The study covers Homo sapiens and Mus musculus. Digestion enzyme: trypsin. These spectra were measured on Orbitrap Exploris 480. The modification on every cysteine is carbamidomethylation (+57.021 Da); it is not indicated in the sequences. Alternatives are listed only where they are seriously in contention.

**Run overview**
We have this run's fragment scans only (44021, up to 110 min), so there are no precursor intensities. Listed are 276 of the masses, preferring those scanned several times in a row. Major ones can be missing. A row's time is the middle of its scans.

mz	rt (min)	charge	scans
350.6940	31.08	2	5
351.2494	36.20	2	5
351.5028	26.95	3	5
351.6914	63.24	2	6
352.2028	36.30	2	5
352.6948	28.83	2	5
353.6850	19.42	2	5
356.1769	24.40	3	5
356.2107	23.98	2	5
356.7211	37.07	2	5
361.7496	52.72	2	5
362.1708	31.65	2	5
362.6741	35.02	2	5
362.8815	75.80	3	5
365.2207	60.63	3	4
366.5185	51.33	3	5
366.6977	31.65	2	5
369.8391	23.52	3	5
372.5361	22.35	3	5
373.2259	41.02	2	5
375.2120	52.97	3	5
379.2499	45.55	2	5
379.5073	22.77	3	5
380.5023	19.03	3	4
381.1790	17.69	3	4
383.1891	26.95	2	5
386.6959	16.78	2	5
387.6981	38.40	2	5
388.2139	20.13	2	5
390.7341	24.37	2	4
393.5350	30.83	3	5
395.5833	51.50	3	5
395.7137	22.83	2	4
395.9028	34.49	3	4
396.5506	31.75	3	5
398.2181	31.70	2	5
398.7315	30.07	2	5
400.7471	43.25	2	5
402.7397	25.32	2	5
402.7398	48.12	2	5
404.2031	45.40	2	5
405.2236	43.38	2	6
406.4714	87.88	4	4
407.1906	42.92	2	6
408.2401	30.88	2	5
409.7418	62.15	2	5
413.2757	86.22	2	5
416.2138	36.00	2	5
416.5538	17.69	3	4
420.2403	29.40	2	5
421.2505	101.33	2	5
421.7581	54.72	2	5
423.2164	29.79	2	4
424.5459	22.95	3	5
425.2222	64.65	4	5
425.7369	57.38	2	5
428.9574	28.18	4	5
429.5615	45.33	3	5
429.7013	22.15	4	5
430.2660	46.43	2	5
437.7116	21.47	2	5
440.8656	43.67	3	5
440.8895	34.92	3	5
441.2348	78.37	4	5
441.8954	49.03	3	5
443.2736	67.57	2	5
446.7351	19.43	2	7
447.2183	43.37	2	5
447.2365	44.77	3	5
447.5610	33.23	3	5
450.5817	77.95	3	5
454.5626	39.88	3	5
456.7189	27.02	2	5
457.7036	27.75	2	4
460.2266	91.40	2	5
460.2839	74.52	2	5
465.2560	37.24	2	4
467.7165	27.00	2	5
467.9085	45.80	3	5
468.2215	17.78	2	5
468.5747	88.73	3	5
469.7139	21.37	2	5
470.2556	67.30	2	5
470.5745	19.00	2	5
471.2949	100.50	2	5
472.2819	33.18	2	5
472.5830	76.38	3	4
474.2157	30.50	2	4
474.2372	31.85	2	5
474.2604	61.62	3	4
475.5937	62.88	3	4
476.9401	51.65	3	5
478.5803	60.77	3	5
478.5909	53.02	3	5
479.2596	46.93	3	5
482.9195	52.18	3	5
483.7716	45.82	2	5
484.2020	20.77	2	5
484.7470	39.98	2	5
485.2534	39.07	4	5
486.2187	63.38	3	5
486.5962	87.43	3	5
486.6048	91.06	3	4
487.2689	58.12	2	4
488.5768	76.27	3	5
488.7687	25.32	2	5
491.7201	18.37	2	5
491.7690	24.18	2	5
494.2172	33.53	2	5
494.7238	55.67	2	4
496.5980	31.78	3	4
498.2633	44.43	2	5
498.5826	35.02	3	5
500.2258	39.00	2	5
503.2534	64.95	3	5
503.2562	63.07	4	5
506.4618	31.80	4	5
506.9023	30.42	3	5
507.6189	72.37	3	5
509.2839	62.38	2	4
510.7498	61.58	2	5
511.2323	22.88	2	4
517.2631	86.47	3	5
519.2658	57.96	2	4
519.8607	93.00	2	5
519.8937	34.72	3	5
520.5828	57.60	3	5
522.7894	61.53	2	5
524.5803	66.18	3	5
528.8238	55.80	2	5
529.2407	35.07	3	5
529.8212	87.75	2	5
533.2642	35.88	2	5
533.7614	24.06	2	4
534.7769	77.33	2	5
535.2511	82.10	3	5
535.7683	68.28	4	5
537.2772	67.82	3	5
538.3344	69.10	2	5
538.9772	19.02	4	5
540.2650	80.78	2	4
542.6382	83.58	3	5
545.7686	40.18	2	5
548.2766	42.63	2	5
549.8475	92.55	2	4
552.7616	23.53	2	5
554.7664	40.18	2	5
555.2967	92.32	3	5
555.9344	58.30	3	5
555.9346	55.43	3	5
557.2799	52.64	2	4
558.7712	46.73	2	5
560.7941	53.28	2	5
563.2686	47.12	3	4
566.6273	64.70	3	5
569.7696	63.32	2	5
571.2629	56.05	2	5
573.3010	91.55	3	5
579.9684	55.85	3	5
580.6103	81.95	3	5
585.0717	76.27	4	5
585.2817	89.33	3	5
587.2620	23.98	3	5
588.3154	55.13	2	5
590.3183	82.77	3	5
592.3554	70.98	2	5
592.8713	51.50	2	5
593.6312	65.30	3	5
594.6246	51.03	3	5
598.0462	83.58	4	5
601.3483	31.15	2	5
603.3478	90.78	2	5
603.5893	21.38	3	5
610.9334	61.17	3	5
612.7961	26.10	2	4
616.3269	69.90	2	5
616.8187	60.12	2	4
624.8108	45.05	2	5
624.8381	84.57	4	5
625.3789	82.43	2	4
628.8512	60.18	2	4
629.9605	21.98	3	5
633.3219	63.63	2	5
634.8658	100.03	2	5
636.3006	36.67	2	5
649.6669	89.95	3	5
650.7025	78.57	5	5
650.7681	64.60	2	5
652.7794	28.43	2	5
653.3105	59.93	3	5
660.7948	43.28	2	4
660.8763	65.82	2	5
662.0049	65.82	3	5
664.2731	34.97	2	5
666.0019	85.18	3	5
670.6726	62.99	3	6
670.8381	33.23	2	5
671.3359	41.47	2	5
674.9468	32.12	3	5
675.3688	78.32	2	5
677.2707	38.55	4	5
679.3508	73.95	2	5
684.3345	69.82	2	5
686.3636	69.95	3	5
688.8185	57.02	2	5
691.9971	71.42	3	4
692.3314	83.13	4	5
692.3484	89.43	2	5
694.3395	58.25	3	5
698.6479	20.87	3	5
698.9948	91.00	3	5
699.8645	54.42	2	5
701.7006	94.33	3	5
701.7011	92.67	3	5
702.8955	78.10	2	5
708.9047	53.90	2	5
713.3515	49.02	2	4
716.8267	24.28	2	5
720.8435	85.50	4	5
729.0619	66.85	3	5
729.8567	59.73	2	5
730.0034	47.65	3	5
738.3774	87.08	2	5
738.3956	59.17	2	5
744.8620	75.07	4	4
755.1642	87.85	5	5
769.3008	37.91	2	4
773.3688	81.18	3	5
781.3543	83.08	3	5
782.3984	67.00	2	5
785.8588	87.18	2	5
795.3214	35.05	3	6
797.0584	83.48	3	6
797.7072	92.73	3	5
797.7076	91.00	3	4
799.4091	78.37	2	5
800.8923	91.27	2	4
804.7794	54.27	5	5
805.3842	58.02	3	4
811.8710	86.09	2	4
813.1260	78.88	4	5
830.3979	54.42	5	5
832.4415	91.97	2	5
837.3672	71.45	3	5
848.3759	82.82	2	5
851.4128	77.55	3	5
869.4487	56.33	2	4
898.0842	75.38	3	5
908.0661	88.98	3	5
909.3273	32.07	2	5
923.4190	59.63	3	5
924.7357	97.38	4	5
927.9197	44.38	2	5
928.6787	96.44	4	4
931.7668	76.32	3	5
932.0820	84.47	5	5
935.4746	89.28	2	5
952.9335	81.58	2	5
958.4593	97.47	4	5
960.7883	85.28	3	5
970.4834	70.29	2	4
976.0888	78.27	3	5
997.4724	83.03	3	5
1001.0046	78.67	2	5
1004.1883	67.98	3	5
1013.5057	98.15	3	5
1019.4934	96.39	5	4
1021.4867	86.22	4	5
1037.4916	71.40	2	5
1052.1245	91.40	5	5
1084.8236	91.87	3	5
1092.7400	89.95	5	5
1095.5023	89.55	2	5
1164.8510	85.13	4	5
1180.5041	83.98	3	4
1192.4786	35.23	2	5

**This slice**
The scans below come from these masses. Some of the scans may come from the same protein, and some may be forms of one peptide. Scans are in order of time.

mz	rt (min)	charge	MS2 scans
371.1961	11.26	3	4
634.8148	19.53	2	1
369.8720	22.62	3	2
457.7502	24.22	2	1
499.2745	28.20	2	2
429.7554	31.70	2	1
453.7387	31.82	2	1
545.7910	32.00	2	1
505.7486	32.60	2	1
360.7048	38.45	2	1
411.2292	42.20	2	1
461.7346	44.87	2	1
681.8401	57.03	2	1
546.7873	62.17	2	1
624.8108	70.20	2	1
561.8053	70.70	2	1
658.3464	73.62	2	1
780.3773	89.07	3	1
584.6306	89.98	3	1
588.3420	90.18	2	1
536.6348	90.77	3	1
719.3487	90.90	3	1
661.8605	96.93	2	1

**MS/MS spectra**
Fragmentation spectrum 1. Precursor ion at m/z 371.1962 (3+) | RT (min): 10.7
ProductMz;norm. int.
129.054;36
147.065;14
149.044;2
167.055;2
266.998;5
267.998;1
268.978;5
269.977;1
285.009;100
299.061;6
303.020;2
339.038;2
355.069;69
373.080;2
Putative peptide: unassigned

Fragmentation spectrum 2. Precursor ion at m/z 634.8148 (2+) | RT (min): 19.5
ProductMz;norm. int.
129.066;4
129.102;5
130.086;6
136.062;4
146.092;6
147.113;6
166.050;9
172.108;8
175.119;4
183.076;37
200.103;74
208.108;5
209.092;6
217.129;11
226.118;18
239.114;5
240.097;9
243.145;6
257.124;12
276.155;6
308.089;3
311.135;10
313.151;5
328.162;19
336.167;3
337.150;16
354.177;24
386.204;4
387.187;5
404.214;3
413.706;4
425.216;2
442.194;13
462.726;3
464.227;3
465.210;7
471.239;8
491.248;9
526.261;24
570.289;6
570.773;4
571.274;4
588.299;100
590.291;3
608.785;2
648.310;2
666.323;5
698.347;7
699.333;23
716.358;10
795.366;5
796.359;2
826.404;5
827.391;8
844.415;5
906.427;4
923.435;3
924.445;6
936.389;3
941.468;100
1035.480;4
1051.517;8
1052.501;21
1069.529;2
Putative peptide: AQQPQQPSQEK - 99%
Protein: Conserved oligomeric Golgi complex subunit 1 (COG1, Q8WTW3)
Labelled peaks: y1-H2O (129.10); y1-NH3 (130.09); y1 (147.11); a2 (172.11); b2-NH3 (183.08); b2 (200.10); internal-QP (226.12); internal-QQ (257.12); y2 (276.16); b3-NH3 (311.14); internal-QPS (313.15); b3 (328.16); internal-QQP (354.18); y3-H2O (386.20); y3-NH3 (387.19); y3 (404.21); y7-H2O++ (413.71); b4 (425.22); internal-PSQE (442.19); y8-NH3++ (462.73); y8++ (471.24); y4 (491.25); y9-H2O++ (526.26); y5-H2O (570.29); y5-NH3 (571.27); y5 (588.30); y10-H2O++ (590.29); internal-PQQPSQ (666.32); y6-H2O (698.35); y6-NH3 (699.33); y6 (716.36); y7-H2O (826.40); y7-NH3 (827.39); y7 (844.42); y8-NH3 (924.45); y8 (941.47); y9-H2O (1051.52); y9-NH3 (1052.50); y9 (1069.53)

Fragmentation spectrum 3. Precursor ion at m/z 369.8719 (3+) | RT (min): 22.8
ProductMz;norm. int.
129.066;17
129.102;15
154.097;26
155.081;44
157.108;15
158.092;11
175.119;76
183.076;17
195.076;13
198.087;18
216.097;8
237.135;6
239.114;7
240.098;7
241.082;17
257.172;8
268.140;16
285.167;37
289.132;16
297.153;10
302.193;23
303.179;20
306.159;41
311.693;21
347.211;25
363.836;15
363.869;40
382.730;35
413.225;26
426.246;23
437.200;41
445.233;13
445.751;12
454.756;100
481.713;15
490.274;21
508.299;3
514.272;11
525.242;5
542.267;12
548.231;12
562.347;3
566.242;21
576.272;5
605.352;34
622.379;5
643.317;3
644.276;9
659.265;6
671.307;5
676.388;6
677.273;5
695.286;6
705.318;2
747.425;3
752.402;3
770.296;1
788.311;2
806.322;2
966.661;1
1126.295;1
Putative peptide: QAGSAAPRPPR - 99%
Protein: Conserved oligomeric Golgi complex subunit 1 (COG1, Q8WTW3)
Labelled peaks: internal-AG (129.07); y1-H2O (157.11); y1-NH3 (158.09); y1 (175.12); b2-NH3 (183.08); internal-AGS-H2O (198.09); internal-AGS (216.10); b3-H2O (239.11); b3-NH3 (240.10); y5-NH3++ (303.18); y5++ (311.69); y6++ (347.21); precursor-H2O+++ (363.87); y7++ (382.73); y8++ (426.25); y9-H2O++ (445.75); y9++ (454.76); y10++ (490.27); y4-NH3 (508.30); y5-NH3 (605.35); y5 (622.38); y6-NH3 (676.39); y7-NH3 (747.43)
Probably co-isolated: RQQEEMMR (3+), giving b2 (285.17); y2 (306.16); b3 (413.23); y3 (437.20); b4 (542.27); y4 (566.24); b5 (671.31); y5 (695.29)

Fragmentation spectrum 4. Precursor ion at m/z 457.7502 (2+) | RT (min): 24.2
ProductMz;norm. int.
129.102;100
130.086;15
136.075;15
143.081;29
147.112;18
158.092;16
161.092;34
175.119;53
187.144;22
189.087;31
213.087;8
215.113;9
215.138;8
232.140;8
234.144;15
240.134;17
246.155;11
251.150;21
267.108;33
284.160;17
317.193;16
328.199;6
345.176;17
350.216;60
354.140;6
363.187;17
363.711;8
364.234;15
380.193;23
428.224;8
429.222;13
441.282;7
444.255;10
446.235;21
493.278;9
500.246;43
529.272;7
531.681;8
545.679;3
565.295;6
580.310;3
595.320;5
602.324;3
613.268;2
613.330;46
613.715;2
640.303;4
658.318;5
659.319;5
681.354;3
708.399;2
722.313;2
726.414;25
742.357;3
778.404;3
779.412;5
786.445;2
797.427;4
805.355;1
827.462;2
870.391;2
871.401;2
Putative peptide: STILHESK - 99%
Protein: Conserved oligomeric Golgi complex subunit 1 (COG1, Q8WTW3)
Labelled peaks: y1-H2O (129.10); y1-NH3 (130.09); y1 (147.11); a2 (161.09); b2 (189.09); y2 (234.14); b3-H2O (284.16); y3-H2O (345.18); internal-HES (354.14); y3 (363.19); y6++ (363.71); internal-ILH (364.23); internal-LHE (380.19); internal-ILHE (493.28); y4 (500.25); y5-H2O (595.32); y5 (613.33); b6 (681.35); y6-H2O (708.40); y6 (726.41); y7 (827.46)

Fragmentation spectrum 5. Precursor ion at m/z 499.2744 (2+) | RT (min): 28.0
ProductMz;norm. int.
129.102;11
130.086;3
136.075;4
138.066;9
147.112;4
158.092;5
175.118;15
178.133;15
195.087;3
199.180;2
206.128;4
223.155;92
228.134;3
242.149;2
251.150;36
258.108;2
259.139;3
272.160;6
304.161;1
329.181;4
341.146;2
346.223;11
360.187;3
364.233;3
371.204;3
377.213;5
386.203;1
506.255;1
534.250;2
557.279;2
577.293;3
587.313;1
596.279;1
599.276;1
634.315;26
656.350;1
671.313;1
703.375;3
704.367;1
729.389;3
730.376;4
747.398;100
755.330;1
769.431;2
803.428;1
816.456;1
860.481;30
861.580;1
Putative peptide: HIIGAETTR - 99%
Protein: Sorting nexin-13 (SNX13, Q9Y5W8)
Labelled peaks: y1-NH3 (158.09); y1 (175.12); a2 (223.16); internal-IGA (242.15); b2 (251.15); internal-GAE (258.11); y2-NH3 (259.14); b3-H2O (346.22); y3-NH3 (360.19); b3 (364.23); y3 (377.21); y4 (506.26); y5 (577.29); y6 (634.32); b7-H2O (704.37); y7-H2O (729.39); y7-NH3 (730.38); y7 (747.40); y8 (860.48)

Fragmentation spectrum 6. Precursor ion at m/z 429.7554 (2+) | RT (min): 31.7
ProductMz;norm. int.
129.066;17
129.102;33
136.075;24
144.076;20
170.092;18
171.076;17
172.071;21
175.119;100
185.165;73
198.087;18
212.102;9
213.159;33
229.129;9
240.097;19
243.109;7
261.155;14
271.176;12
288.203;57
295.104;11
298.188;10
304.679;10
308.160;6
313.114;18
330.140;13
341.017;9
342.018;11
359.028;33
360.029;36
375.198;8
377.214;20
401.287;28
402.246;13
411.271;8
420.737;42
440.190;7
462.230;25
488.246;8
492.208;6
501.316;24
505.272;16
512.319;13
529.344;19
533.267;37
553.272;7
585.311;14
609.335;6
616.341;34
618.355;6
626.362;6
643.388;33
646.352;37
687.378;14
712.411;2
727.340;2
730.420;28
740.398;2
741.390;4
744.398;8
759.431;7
Putative peptide: VLIASNNK - 99%
Protein: DISP complex protein LRCH3 (LRCH3, Q96II8) (or a close relative)
Labelled peaks: y1-H2O (129.10); a2 (185.17); b2 (213.16); y2 (261.16); y3 (375.20); y4 (462.23); y5 (533.27); y6 (646.35); y7 (759.43)
Probably co-isolated: QSNQILR (2+), giving y1 (175.12); y2 (288.20); b3 (330.14); y3 (401.29); y4 (529.34); y5 (643.39); y6 (730.42)

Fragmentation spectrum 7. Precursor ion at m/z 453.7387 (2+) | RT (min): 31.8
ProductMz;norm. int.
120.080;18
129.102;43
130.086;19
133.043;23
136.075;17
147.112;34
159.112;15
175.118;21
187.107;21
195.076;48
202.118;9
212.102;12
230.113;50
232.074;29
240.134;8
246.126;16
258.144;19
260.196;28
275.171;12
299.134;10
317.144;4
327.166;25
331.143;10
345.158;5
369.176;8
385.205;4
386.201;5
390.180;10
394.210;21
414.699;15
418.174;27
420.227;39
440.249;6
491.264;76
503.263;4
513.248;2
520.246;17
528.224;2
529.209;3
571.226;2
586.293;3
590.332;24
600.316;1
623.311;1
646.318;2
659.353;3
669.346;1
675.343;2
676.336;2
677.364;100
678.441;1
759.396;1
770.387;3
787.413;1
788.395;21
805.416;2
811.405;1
Putative peptide: TQSVACIK - 99%
Protein: Conserved oligomeric Golgi complex subunit 1 (COG1, Q8WTW3)
Labelled peaks: y1-H2O (129.10); y1-NH3 (130.09); imm(C(cam)) (133.04); y1 (147.11); internal-SV-CO (159.11); internal-SV (187.11); a2 (202.12); b2-H2O (212.10); b2 (230.11); internal-AC (232.07); internal-SVA-H2O (240.13); internal-SVA (258.14); y2 (260.20); b3-H2O (299.13); b3 (317.14); internal-VAC (331.14); internal-ACI (345.16); internal-QSVA (386.20); y7-H2O++ (394.21); internal-SVAC (418.17); y3 (420.23); y4 (491.26); y5 (590.33); y6-H2O (659.35); y6 (677.36); y7-H2O (787.41); y7-NH3 (788.40); y7 (805.42)

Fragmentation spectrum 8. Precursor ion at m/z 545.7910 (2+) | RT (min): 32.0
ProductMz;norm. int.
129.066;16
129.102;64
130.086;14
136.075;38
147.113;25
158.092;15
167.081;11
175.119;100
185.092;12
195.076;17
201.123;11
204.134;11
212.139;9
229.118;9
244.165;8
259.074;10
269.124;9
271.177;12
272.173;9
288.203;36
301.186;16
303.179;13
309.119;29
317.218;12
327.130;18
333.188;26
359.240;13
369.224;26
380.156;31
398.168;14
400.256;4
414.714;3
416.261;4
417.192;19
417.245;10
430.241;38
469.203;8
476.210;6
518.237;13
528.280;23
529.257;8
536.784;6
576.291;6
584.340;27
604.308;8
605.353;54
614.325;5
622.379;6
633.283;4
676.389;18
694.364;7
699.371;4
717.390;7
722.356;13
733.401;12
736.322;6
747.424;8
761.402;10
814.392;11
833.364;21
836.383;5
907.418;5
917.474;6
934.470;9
Putative peptide: [-17.0265]-QAGSAAPRPPR - 99%
Protein: Conserved oligomeric Golgi complex subunit 1 (COG1, Q8WTW3)
Labelled peaks: y1-NH3 (158.09); y1 (175.12); y2 (272.17); y5-NH3++ (303.18); b4-H2O (309.12); b4 (327.13); y3 (369.22); b5-H2O (380.16); b5 (398.17); y8-H2O++ (417.25); b6 (469.20); precursor-H2O++ (536.78); y5-NH3 (605.35); y5 (622.38); y6-NH3 (676.39); a8 (694.36); b8 (722.36); y7-NH3 (747.42)

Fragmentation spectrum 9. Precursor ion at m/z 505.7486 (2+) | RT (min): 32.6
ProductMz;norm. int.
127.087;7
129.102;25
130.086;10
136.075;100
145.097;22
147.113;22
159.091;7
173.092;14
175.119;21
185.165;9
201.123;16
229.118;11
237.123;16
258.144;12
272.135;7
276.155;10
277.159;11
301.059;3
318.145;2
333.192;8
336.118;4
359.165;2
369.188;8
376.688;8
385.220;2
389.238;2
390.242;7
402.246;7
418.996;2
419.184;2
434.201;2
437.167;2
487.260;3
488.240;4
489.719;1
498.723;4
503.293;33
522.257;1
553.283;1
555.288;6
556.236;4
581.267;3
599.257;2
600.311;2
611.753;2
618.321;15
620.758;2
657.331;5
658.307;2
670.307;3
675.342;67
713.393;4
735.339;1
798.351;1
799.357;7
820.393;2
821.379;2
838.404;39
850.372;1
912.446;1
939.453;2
Putative peptide: ATYGDTINR - 99%
Protein: Sorting nexin-13 (SNX13, Q9Y5W8)
Labelled peaks: imm(Y) (136.08); a2 (145.10); b2 (173.09); y1 (175.12); y2-NH3 (272.14); b3-H2O (318.15); internal-YGD (336.12); y3-NH3 (385.22); y3 (402.25); internal-TYGD (437.17); y4 (503.29); y5-H2O (600.31); y5 (618.32); y6-H2O (657.33); y6 (675.34); y7-H2O (820.39); y7-NH3 (821.38); y7 (838.40); y8 (939.45)

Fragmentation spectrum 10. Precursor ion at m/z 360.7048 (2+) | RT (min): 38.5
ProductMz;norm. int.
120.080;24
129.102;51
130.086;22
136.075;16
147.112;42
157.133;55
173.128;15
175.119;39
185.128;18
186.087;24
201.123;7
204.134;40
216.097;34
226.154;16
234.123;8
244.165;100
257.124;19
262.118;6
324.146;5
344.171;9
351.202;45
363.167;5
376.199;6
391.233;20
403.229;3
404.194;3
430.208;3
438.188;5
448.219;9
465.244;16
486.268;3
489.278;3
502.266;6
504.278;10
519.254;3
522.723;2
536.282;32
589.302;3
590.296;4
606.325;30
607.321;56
Putative peptide: LAANFGK - 99%
Protein: Sorting nexin-13 (SNX13, Q9Y5W8)
Labelled peaks: imm(F) (120.08); y1-H2O (129.10); y1-NH3 (130.09); y1 (147.11); a2 (157.13); b2 (185.13); internal-AN (186.09); y2 (204.13); internal-NF-CO (234.12); internal-AAN (257.12); internal-NF (262.12); y3 (351.20); internal-AANF (404.19); y4-NH3 (448.22); y4 (465.24); y5-NH3 (519.25); y5 (536.28); y6-NH3 (590.30); y6 (607.32)

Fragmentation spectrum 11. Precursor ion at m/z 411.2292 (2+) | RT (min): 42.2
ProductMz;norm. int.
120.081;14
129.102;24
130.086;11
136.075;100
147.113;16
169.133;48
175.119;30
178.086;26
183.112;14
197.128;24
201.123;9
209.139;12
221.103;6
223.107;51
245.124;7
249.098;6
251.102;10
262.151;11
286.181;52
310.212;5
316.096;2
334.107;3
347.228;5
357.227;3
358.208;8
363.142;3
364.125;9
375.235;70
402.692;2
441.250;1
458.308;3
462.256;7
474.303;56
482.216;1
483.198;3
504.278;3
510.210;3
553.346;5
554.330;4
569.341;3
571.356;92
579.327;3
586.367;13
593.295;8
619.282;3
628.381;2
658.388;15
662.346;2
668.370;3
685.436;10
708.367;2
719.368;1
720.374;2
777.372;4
Putative peptide: YSPVLSR - 99%
Protein: Conserved oligomeric Golgi complex subunit 1 (COG1, Q8WTW3)
Labelled peaks: imm(Y) (136.08); internal-PV-CO (169.13); y1 (175.12); internal-LS-H2O (183.11); internal-PV (197.13); internal-LS (201.12); a2 (223.11); y2-NH3 (245.12); b2 (251.10); y2 (262.15); y5++ (286.18); internal-PVL (310.21); y3-H2O (357.23); y3-NH3 (358.21); y3 (375.24); y4 (474.30); y5-H2O (553.35); y5-NH3 (554.33); y5 (571.36); y6 (658.39)

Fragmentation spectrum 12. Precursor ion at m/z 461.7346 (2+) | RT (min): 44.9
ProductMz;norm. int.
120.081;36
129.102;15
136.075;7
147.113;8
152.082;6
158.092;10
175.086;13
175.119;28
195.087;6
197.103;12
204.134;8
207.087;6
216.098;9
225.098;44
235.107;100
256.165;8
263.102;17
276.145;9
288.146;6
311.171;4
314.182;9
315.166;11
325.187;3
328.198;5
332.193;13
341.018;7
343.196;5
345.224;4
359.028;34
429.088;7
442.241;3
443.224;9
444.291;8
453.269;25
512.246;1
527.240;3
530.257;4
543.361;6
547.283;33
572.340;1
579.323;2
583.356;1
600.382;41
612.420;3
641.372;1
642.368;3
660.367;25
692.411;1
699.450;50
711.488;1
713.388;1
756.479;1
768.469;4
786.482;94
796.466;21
Putative peptide: unassigned
Some peaks fit a peptide that may have been co-isolated: HSVGVVIGR (2+), giving y1 (175.12); b2 (225.10); y3 (345.22); y4 (444.29); y5 (543.36); b6 (579.32); y6 (600.38); b7 (692.41); y7 (699.45); y8 (786.48)

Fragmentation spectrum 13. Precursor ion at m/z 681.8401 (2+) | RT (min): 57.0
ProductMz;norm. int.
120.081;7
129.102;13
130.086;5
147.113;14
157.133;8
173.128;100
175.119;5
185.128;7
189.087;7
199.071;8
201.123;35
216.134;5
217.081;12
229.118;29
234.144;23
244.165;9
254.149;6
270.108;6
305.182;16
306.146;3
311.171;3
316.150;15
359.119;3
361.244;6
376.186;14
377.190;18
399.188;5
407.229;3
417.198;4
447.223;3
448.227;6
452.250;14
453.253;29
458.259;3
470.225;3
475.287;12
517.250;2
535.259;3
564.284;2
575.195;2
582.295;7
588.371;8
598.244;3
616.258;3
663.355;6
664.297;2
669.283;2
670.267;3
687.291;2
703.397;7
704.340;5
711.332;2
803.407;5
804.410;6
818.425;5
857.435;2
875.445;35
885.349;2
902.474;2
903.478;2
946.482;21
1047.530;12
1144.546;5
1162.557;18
Putative peptide: SLDTAGDDINTIK - 99%
Protein: Sorting nexin-13 (SNX13, Q9Y5W8)
Labelled peaks: y1-H2O (129.10); y1-NH3 (130.09); y1 (147.11); a2 (173.13); internal-DT-CO (189.09); internal-DT-H2O (199.07); b2 (201.12); internal-DT (217.08); internal-LD (229.12); b3 (316.15); internal-AGDD (359.12); y3 (361.24); b4-H2O (399.19); b4 (417.20); y4-NH3 (458.26); b5-H2O (470.23); y4 (475.29); y5 (588.37); y6 (703.40); y7 (818.43); y8-H2O (857.44); y8 (875.45); y9 (946.48); y10 (1047.53); y11-H2O (1144.55); y11 (1162.56)

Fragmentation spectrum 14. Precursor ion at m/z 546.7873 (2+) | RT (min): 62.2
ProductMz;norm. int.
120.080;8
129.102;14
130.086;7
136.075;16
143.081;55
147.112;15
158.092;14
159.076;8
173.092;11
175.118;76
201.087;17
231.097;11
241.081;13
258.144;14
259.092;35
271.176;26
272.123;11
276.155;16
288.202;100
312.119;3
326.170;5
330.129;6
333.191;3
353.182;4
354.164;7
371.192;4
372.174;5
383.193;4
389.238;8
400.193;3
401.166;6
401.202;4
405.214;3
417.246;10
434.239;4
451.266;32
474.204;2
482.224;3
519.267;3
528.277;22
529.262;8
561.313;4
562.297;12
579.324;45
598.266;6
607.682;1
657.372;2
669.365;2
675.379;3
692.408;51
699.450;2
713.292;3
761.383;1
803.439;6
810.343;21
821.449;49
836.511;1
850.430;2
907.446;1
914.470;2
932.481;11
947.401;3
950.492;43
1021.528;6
Putative peptide: AAEELQYLR - 99%
Protein: Sorting nexin-13 (SNX13, Q9Y5W8)
Labelled peaks: imm(Y) (136.08); b2 (143.08); y1-NH3 (158.09); internal-AE-CO (173.09); y1 (175.12); internal-AE (201.09); internal-EE-CO (231.10); internal-EE-H2O (241.08); internal-EE (259.09); y2-NH3 (271.18); b3 (272.12); y2 (288.20); internal-AEE-H2O (312.12); internal-AEE (330.13); internal-ELQ-H2O (353.18); internal-EEL-H2O (354.16); internal-ELQ (371.19); internal-EEL (372.17); b4 (401.17); internal-LQY (405.21); y3-NH3 (434.24); y3 (451.27); y4-H2O (561.31); y4-NH3 (562.30); y4 (579.32); y5-NH3 (675.38); y5 (692.41); y6-H2O (803.44); y6 (821.45); y7-H2O (932.48); y7 (950.49); y8 (1021.53)

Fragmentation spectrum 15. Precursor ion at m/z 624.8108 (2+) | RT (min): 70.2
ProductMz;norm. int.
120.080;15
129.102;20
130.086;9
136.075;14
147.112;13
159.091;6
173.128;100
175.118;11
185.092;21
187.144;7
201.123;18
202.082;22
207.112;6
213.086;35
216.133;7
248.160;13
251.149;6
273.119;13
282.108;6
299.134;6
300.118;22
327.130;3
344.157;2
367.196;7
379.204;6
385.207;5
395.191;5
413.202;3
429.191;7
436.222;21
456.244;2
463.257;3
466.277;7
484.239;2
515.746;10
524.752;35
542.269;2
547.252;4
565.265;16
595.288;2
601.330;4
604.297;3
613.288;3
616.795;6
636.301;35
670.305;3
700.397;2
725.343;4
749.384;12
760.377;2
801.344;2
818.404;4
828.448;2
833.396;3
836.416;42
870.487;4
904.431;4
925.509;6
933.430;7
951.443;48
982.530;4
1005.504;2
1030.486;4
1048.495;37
Putative peptide: SLPDSLAEGMTK - 99%
Protein: Sorting nexin-13 (SNX13, Q9Y5W8)
Labelled peaks: y1-H2O (129.10); y1-NH3 (130.09); y1 (147.11); a2 (173.13); internal-PD-CO (185.09); b2 (201.12); internal-PD (213.09); y2 (248.16); internal-PDS-H2O (282.11); internal-PDS (300.12); y3 (379.20); a4 (385.21); b4-H2O (395.19); b4 (413.20); y4 (436.22); internal-PDSLA (484.24); y10-H2O++ (515.75); y10++ (524.75); y5-H2O (547.25); y5 (565.27); y6 (636.30); y7 (749.38); y8-H2O (818.40); y8 (836.42); y9-H2O (933.43); y9 (951.44); y10-H2O (1030.49); y10 (1048.50)

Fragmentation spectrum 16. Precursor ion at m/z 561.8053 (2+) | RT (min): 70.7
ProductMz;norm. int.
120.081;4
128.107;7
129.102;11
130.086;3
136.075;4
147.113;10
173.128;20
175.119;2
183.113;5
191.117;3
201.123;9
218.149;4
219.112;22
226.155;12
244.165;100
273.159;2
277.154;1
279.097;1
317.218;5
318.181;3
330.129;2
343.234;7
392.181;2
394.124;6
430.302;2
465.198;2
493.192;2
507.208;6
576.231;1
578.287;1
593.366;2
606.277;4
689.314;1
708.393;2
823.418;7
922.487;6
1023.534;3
Putative peptide: VTVDDYLVAK - 99%
Protein: Sorting nexin-13 (SNX13, Q9Y5W8)
Labelled peaks: y1-H2O (129.10); y1-NH3 (130.09); imm(Y) (136.08); y1 (147.11); a2 (173.13); b2-H2O (183.11); b2 (201.12); y2 (218.15); y3 (317.22); internal-VDD (330.13); internal-DYL (392.18); internal-DDY (394.12); y4 (430.30); internal-VDDY (493.19); internal-DDYL (507.21); y5 (593.37); y6 (708.39); y7 (823.42); y8 (922.49); y9 (1023.53)

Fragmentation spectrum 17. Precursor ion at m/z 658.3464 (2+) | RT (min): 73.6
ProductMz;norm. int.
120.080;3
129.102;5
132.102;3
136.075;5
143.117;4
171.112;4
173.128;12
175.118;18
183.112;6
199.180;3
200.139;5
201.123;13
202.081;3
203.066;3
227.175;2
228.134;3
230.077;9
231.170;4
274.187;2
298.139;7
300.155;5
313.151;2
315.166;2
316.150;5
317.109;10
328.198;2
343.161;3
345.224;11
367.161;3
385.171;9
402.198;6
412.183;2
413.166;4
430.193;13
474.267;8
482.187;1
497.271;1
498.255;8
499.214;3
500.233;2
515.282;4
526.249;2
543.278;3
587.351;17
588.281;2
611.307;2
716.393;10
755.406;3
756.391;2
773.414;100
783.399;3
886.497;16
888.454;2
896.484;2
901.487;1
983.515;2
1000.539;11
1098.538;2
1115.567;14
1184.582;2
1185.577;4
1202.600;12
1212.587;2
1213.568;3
Putative peptide: LSDNIGELEAVR - 99%
Protein: Sorting nexin-13 (SNX13, Q9Y5W8)
Labelled peaks: internal-IG-CO (143.12); internal-IG (171.11); a2 (173.13); y1 (175.12); b2-H2O (183.11); internal-NI-CO (200.14); b2 (201.12); internal-DN-CO (202.08); internal-SD (203.07); internal-NI (228.13); internal-DN (230.08); y2 (274.19); b3-H2O (298.14); internal-IGE (300.16); b3 (316.15); internal-SDN (317.11); y3-NH3 (328.20); internal-DNI (343.16); y3 (345.22); a4 (402.20); b4-H2O (412.18); b4-NH3 (413.17); b4 (430.19); y4 (474.27); a5 (515.28); b5-NH3 (526.25); b5 (543.28); y5 (587.35); y6 (716.39); y7-H2O (755.41); y7-NH3 (756.39); y7 (773.41); y8 (886.50); y9-NH3 (983.52); y9 (1000.54); y10-NH3 (1098.54); y10 (1115.57); y11-H2O (1184.58); y11-NH3 (1185.58); y11 (1202.60)

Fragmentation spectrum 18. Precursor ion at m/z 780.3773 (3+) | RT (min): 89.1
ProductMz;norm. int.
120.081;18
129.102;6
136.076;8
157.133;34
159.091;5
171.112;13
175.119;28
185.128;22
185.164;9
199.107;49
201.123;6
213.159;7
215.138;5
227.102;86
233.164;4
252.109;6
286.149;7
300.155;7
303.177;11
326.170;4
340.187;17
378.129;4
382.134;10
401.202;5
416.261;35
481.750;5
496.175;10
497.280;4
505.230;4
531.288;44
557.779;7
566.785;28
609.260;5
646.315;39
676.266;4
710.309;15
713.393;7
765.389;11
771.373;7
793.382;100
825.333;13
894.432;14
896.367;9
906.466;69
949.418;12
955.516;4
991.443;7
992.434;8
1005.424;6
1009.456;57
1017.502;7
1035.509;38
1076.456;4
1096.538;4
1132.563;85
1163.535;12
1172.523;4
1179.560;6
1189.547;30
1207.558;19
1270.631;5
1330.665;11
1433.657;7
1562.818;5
Putative peptide: LADTLNHEDPTPEIFDDIQR - 99%
Protein: Sorting nexin-13 (SNX13, Q9Y5W8)
Labelled peaks: imm(F) (120.08); a2 (157.13); internal-PT-CO (171.11); y1 (175.12); b2 (185.13); internal-PT (199.11); internal-TL (215.14); internal-PE (227.10); internal-NH (252.11); y2-NH3 (286.15); b3 (300.16); y2 (303.18); internal-PEI (340.19); internal-FDD (378.13); internal-HED (382.13); b4 (401.20); y3 (416.26); internal-NHED (496.18); b9++ (505.23); y4 (531.29); y9-H2O++ (557.78); y9++ (566.79); y5 (646.32); b7 (765.39); y6 (793.38); b8 (894.43); y7 (906.47); b9-H2O (991.44); b9-NH3 (992.43); b9 (1009.46); y8-H2O (1017.50); y8 (1035.51); y9 (1132.56); a11 (1179.56); b11-H2O (1189.55); b11 (1207.56); y11 (1330.67); b13 (1433.66)

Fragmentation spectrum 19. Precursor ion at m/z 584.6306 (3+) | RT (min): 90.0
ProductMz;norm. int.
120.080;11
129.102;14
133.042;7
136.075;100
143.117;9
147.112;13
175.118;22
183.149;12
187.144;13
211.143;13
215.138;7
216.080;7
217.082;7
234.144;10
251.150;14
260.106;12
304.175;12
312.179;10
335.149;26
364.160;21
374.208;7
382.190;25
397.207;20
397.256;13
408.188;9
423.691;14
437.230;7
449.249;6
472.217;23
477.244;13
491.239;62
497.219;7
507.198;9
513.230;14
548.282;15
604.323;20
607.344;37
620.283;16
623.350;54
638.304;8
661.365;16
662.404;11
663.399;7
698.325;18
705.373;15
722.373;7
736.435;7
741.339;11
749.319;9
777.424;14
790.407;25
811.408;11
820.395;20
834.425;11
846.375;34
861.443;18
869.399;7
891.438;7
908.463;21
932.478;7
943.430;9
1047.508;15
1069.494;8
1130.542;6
Putative peptide: YRDLIEAADTIGQMR - 99%
Protein: Conserved oligomeric Golgi complex subunit 1 (COG1, Q8WTW3)
Labelled peaks: imm(Y) (136.08); y1 (175.12); y4 (491.24); b4 (548.28); y5 (604.32); b5 (661.37); y6 (705.37); b6 (790.41); y7 (820.40); b7 (861.44); y8 (891.44); b8 (932.48); b9 (1047.51); b10-H2O (1130.54)
Probably co-isolated: GNHFEILPPELGDCR (3+), giving y2 (335.15); y4 (507.20); y5 (620.28); b6 (698.33); y6 (749.32); b7 (811.41); y7 (846.38); b8 (908.46); y8 (943.43)

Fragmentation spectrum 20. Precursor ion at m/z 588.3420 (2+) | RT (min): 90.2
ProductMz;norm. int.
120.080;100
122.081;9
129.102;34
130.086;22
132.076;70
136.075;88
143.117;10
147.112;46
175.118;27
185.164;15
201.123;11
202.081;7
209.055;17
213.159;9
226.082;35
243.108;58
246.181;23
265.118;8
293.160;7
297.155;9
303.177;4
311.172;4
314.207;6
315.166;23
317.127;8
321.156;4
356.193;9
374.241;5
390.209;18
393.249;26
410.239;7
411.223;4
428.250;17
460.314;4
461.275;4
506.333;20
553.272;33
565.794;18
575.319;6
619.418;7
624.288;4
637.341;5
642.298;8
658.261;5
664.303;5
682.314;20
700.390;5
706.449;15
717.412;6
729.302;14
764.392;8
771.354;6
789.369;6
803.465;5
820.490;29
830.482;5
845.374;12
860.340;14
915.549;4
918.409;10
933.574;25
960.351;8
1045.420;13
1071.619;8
Putative peptide: NQINSLLFVK - 99%
Protein: Sorting nexin-13 (SNX13, Q9Y5W8)
Labelled peaks: imm(F) (120.08); y1-H2O (129.10); y1-NH3 (130.09); y1 (147.11); b2-NH3 (226.08); b2 (243.11); y2 (246.18); internal-INS-H2O (297.16); internal-SLL (314.21); internal-INS (315.17); b3 (356.19); internal-LLF (374.24); y3 (393.25); internal-INSL (428.25); internal-SLLF (461.28); y4 (506.33); y5 (619.42); y6 (706.45); y7-NH3 (803.47); y7 (820.49); y8 (933.57)
Probably co-isolated: FAQHGTFEYEYSQR (3+), giving y1 (175.12); y2 (303.18); y3 (390.21); y4 (553.27); b6 (642.30); y5 (682.31); b7 (789.37); y6 (845.37); b8 (918.41)

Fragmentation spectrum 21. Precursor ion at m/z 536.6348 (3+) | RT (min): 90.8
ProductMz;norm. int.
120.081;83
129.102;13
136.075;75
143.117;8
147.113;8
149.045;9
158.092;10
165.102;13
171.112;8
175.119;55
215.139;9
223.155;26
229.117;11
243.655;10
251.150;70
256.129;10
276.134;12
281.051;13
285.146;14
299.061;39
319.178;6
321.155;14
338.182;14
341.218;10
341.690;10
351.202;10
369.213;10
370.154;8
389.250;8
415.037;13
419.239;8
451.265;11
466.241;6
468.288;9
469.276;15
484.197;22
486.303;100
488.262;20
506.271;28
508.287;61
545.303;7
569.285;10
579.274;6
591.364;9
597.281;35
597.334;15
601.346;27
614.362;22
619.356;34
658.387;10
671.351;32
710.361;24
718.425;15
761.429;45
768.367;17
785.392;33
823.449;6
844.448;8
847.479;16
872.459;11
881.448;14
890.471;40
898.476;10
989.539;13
Putative peptide: HLPASIVEFQPTLR - 99%
Protein: Conserved oligomeric Golgi complex subunit 1 (COG1, Q8WTW3)
Labelled peaks: imm(F) (120.08); y1-NH3 (158.09); y1 (175.12); internal-TL (215.14); a2 (223.16); internal-VE (229.12); y4++ (243.66); b2 (251.15); internal-PAS (256.13); internal-FQ (276.13); internal-LPAS (369.21); y3 (389.25); b4 (419.24); y4-H2O (468.29); y4-NH3 (469.28); y4 (486.30); b5-H2O (488.26); b5 (506.27); a6 (591.36); y5-NH3 (597.33); b6-H2O (601.35); y5 (614.36); b6 (619.36); b7 (718.43); y6 (761.43); y7-H2O (872.46); y7 (890.47); y8 (989.54)
Probably co-isolated: MTHNLLLNYGLYR (3+), giving y2 (338.18); b3 (370.15); y3 (451.27); b4 (484.20); y4 (508.29); b5 (597.28); y5 (671.35); b6 (710.36); y6 (785.39); b7 (823.45); y7 (898.48)

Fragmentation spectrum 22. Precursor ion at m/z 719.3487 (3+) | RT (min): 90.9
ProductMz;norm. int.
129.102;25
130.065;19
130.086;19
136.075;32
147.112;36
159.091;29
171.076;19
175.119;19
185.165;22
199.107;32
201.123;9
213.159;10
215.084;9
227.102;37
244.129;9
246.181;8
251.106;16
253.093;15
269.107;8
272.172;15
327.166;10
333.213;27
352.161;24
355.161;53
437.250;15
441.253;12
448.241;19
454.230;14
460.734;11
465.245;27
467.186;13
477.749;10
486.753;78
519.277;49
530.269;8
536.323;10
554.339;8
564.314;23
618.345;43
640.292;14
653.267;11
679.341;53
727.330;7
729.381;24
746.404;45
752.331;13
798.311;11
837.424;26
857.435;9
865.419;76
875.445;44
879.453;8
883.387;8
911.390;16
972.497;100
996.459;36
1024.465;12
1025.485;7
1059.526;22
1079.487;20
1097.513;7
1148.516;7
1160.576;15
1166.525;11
Putative peptide: IVDHVDWMTSPEQVADSVK - 99%
Protein: Sorting nexin-13 (SNX13, Q9Y5W8)
Labelled peaks: y1-H2O (129.10); y1-NH3 (130.09); y1 (147.11); imm(W) (159.09); a2 (185.17); internal-PE-CO (199.11); b2 (213.16); internal-PE (227.10); y2 (246.18); internal-DH (253.09); y3 (333.21); internal-VDH (352.16); internal-PEQ (355.16); a4 (437.25); y4 (448.24); internal-PEQV (454.23); b4 (465.25); internal-DHVD (467.19); y9-H2O++ (477.75); y9++ (486.75); y5 (519.28); y10++ (530.27); b5 (564.31); y6 (618.35); internal-PEQVAD (640.29); b6 (679.34); y7-NH3 (729.38); y7 (746.40); a7 (837.42); y8-H2O (857.44); b7 (865.42); y8 (875.45); y9 (972.50); b8 (996.46); y10 (1059.53); b9-H2O (1079.49); b9 (1097.51); y11 (1160.58); b10-H2O (1166.53)

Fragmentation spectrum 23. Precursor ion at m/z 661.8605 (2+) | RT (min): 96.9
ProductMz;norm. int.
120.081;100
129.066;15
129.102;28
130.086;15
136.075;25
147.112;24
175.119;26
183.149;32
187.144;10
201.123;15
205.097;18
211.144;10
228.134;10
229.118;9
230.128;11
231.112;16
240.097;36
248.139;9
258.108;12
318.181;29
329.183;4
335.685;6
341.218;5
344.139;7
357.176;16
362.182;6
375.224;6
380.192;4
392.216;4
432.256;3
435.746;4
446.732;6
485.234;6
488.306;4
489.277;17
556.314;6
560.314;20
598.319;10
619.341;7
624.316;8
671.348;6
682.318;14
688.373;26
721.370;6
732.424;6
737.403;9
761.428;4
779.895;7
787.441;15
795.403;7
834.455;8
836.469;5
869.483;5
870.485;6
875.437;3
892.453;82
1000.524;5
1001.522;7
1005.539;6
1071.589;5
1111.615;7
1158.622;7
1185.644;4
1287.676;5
Putative peptide: FGLLPLSMTSTR - 90%
Protein: Conserved oligomeric Golgi complex subunit 1 (COG1, Q8WTW3)
Labelled peaks: imm(F) (120.08); y1 (175.12); b2 (205.10); b3 (318.18); y8++ (446.73); y6 (682.32); y7 (795.40); y8 (892.45); y9 (1005.54); y11-NH3 (1158.62)
Probably co-isolated: QFFSSSLALMHINLSGTK (3+), giving y1 (147.11); y4 (392.22); y6 (619.34); y7 (732.42); y8 (869.48); y9 (1000.52)

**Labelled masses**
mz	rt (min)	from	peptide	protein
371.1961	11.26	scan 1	not assigned	-
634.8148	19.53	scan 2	AQQPQQPSQEK	COG1
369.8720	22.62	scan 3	QAGSAAPRPPR	COG1
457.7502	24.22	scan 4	STILHESK	COG1
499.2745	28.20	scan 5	HIIGAETTR	SNX13
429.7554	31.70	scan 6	VLIASNNK	LRCH3 (or a close relative)
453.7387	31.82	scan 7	TQSVACIK	COG1
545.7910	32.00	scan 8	[-17.0265]-QAGSAAPRPPR	COG1
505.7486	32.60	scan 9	ATYGDTINR	SNX13
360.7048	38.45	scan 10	LAANFGK	SNX13
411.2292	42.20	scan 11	YSPVLSR	COG1
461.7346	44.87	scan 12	not assigned	-
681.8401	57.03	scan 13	SLDTAGDDINTIK	SNX13
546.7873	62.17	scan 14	AAEELQYLR	SNX13
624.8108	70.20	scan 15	SLPDSLAEGMTK	SNX13
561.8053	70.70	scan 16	VTVDDYLVAK	SNX13
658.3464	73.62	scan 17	LSDNIGELEAVR	SNX13
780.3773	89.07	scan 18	LADTLNHEDPTPEIFDDIQR	SNX13
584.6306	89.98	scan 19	YRDLIEAADTIGQMR	COG1
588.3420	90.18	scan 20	NQINSLLFVK	SNX13
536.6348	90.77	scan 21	HLPASIVEFQPTLR	COG1
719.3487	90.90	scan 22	IVDHVDWMTSPEQVADSVK	SNX13
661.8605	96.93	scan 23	FGLLPLSMTSTR	COG1

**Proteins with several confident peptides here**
- Scans 2, 3, 4, 7, 8, 11, 19, 21 and 23: 8 peptides of Conserved oligomeric Golgi complex subunit 1 (COG1, Q8WTW3). These scans cover residues 56-70, 92-113, 166-172, 188-195, 323-336, 572-579 and 911-922 of its 980 residues.
- Scans 5, 9, 10, 13, 14, 15, 16, 17, 18, 20 and 22: 11 peptides of Sorting nexin-13 (SNX13, Q9Y5W8). These scans cover residues 296-307, 310-341, 362-368, 458-487, 720-731, 818-826, 828-846 and 891-899 of its 968 residues.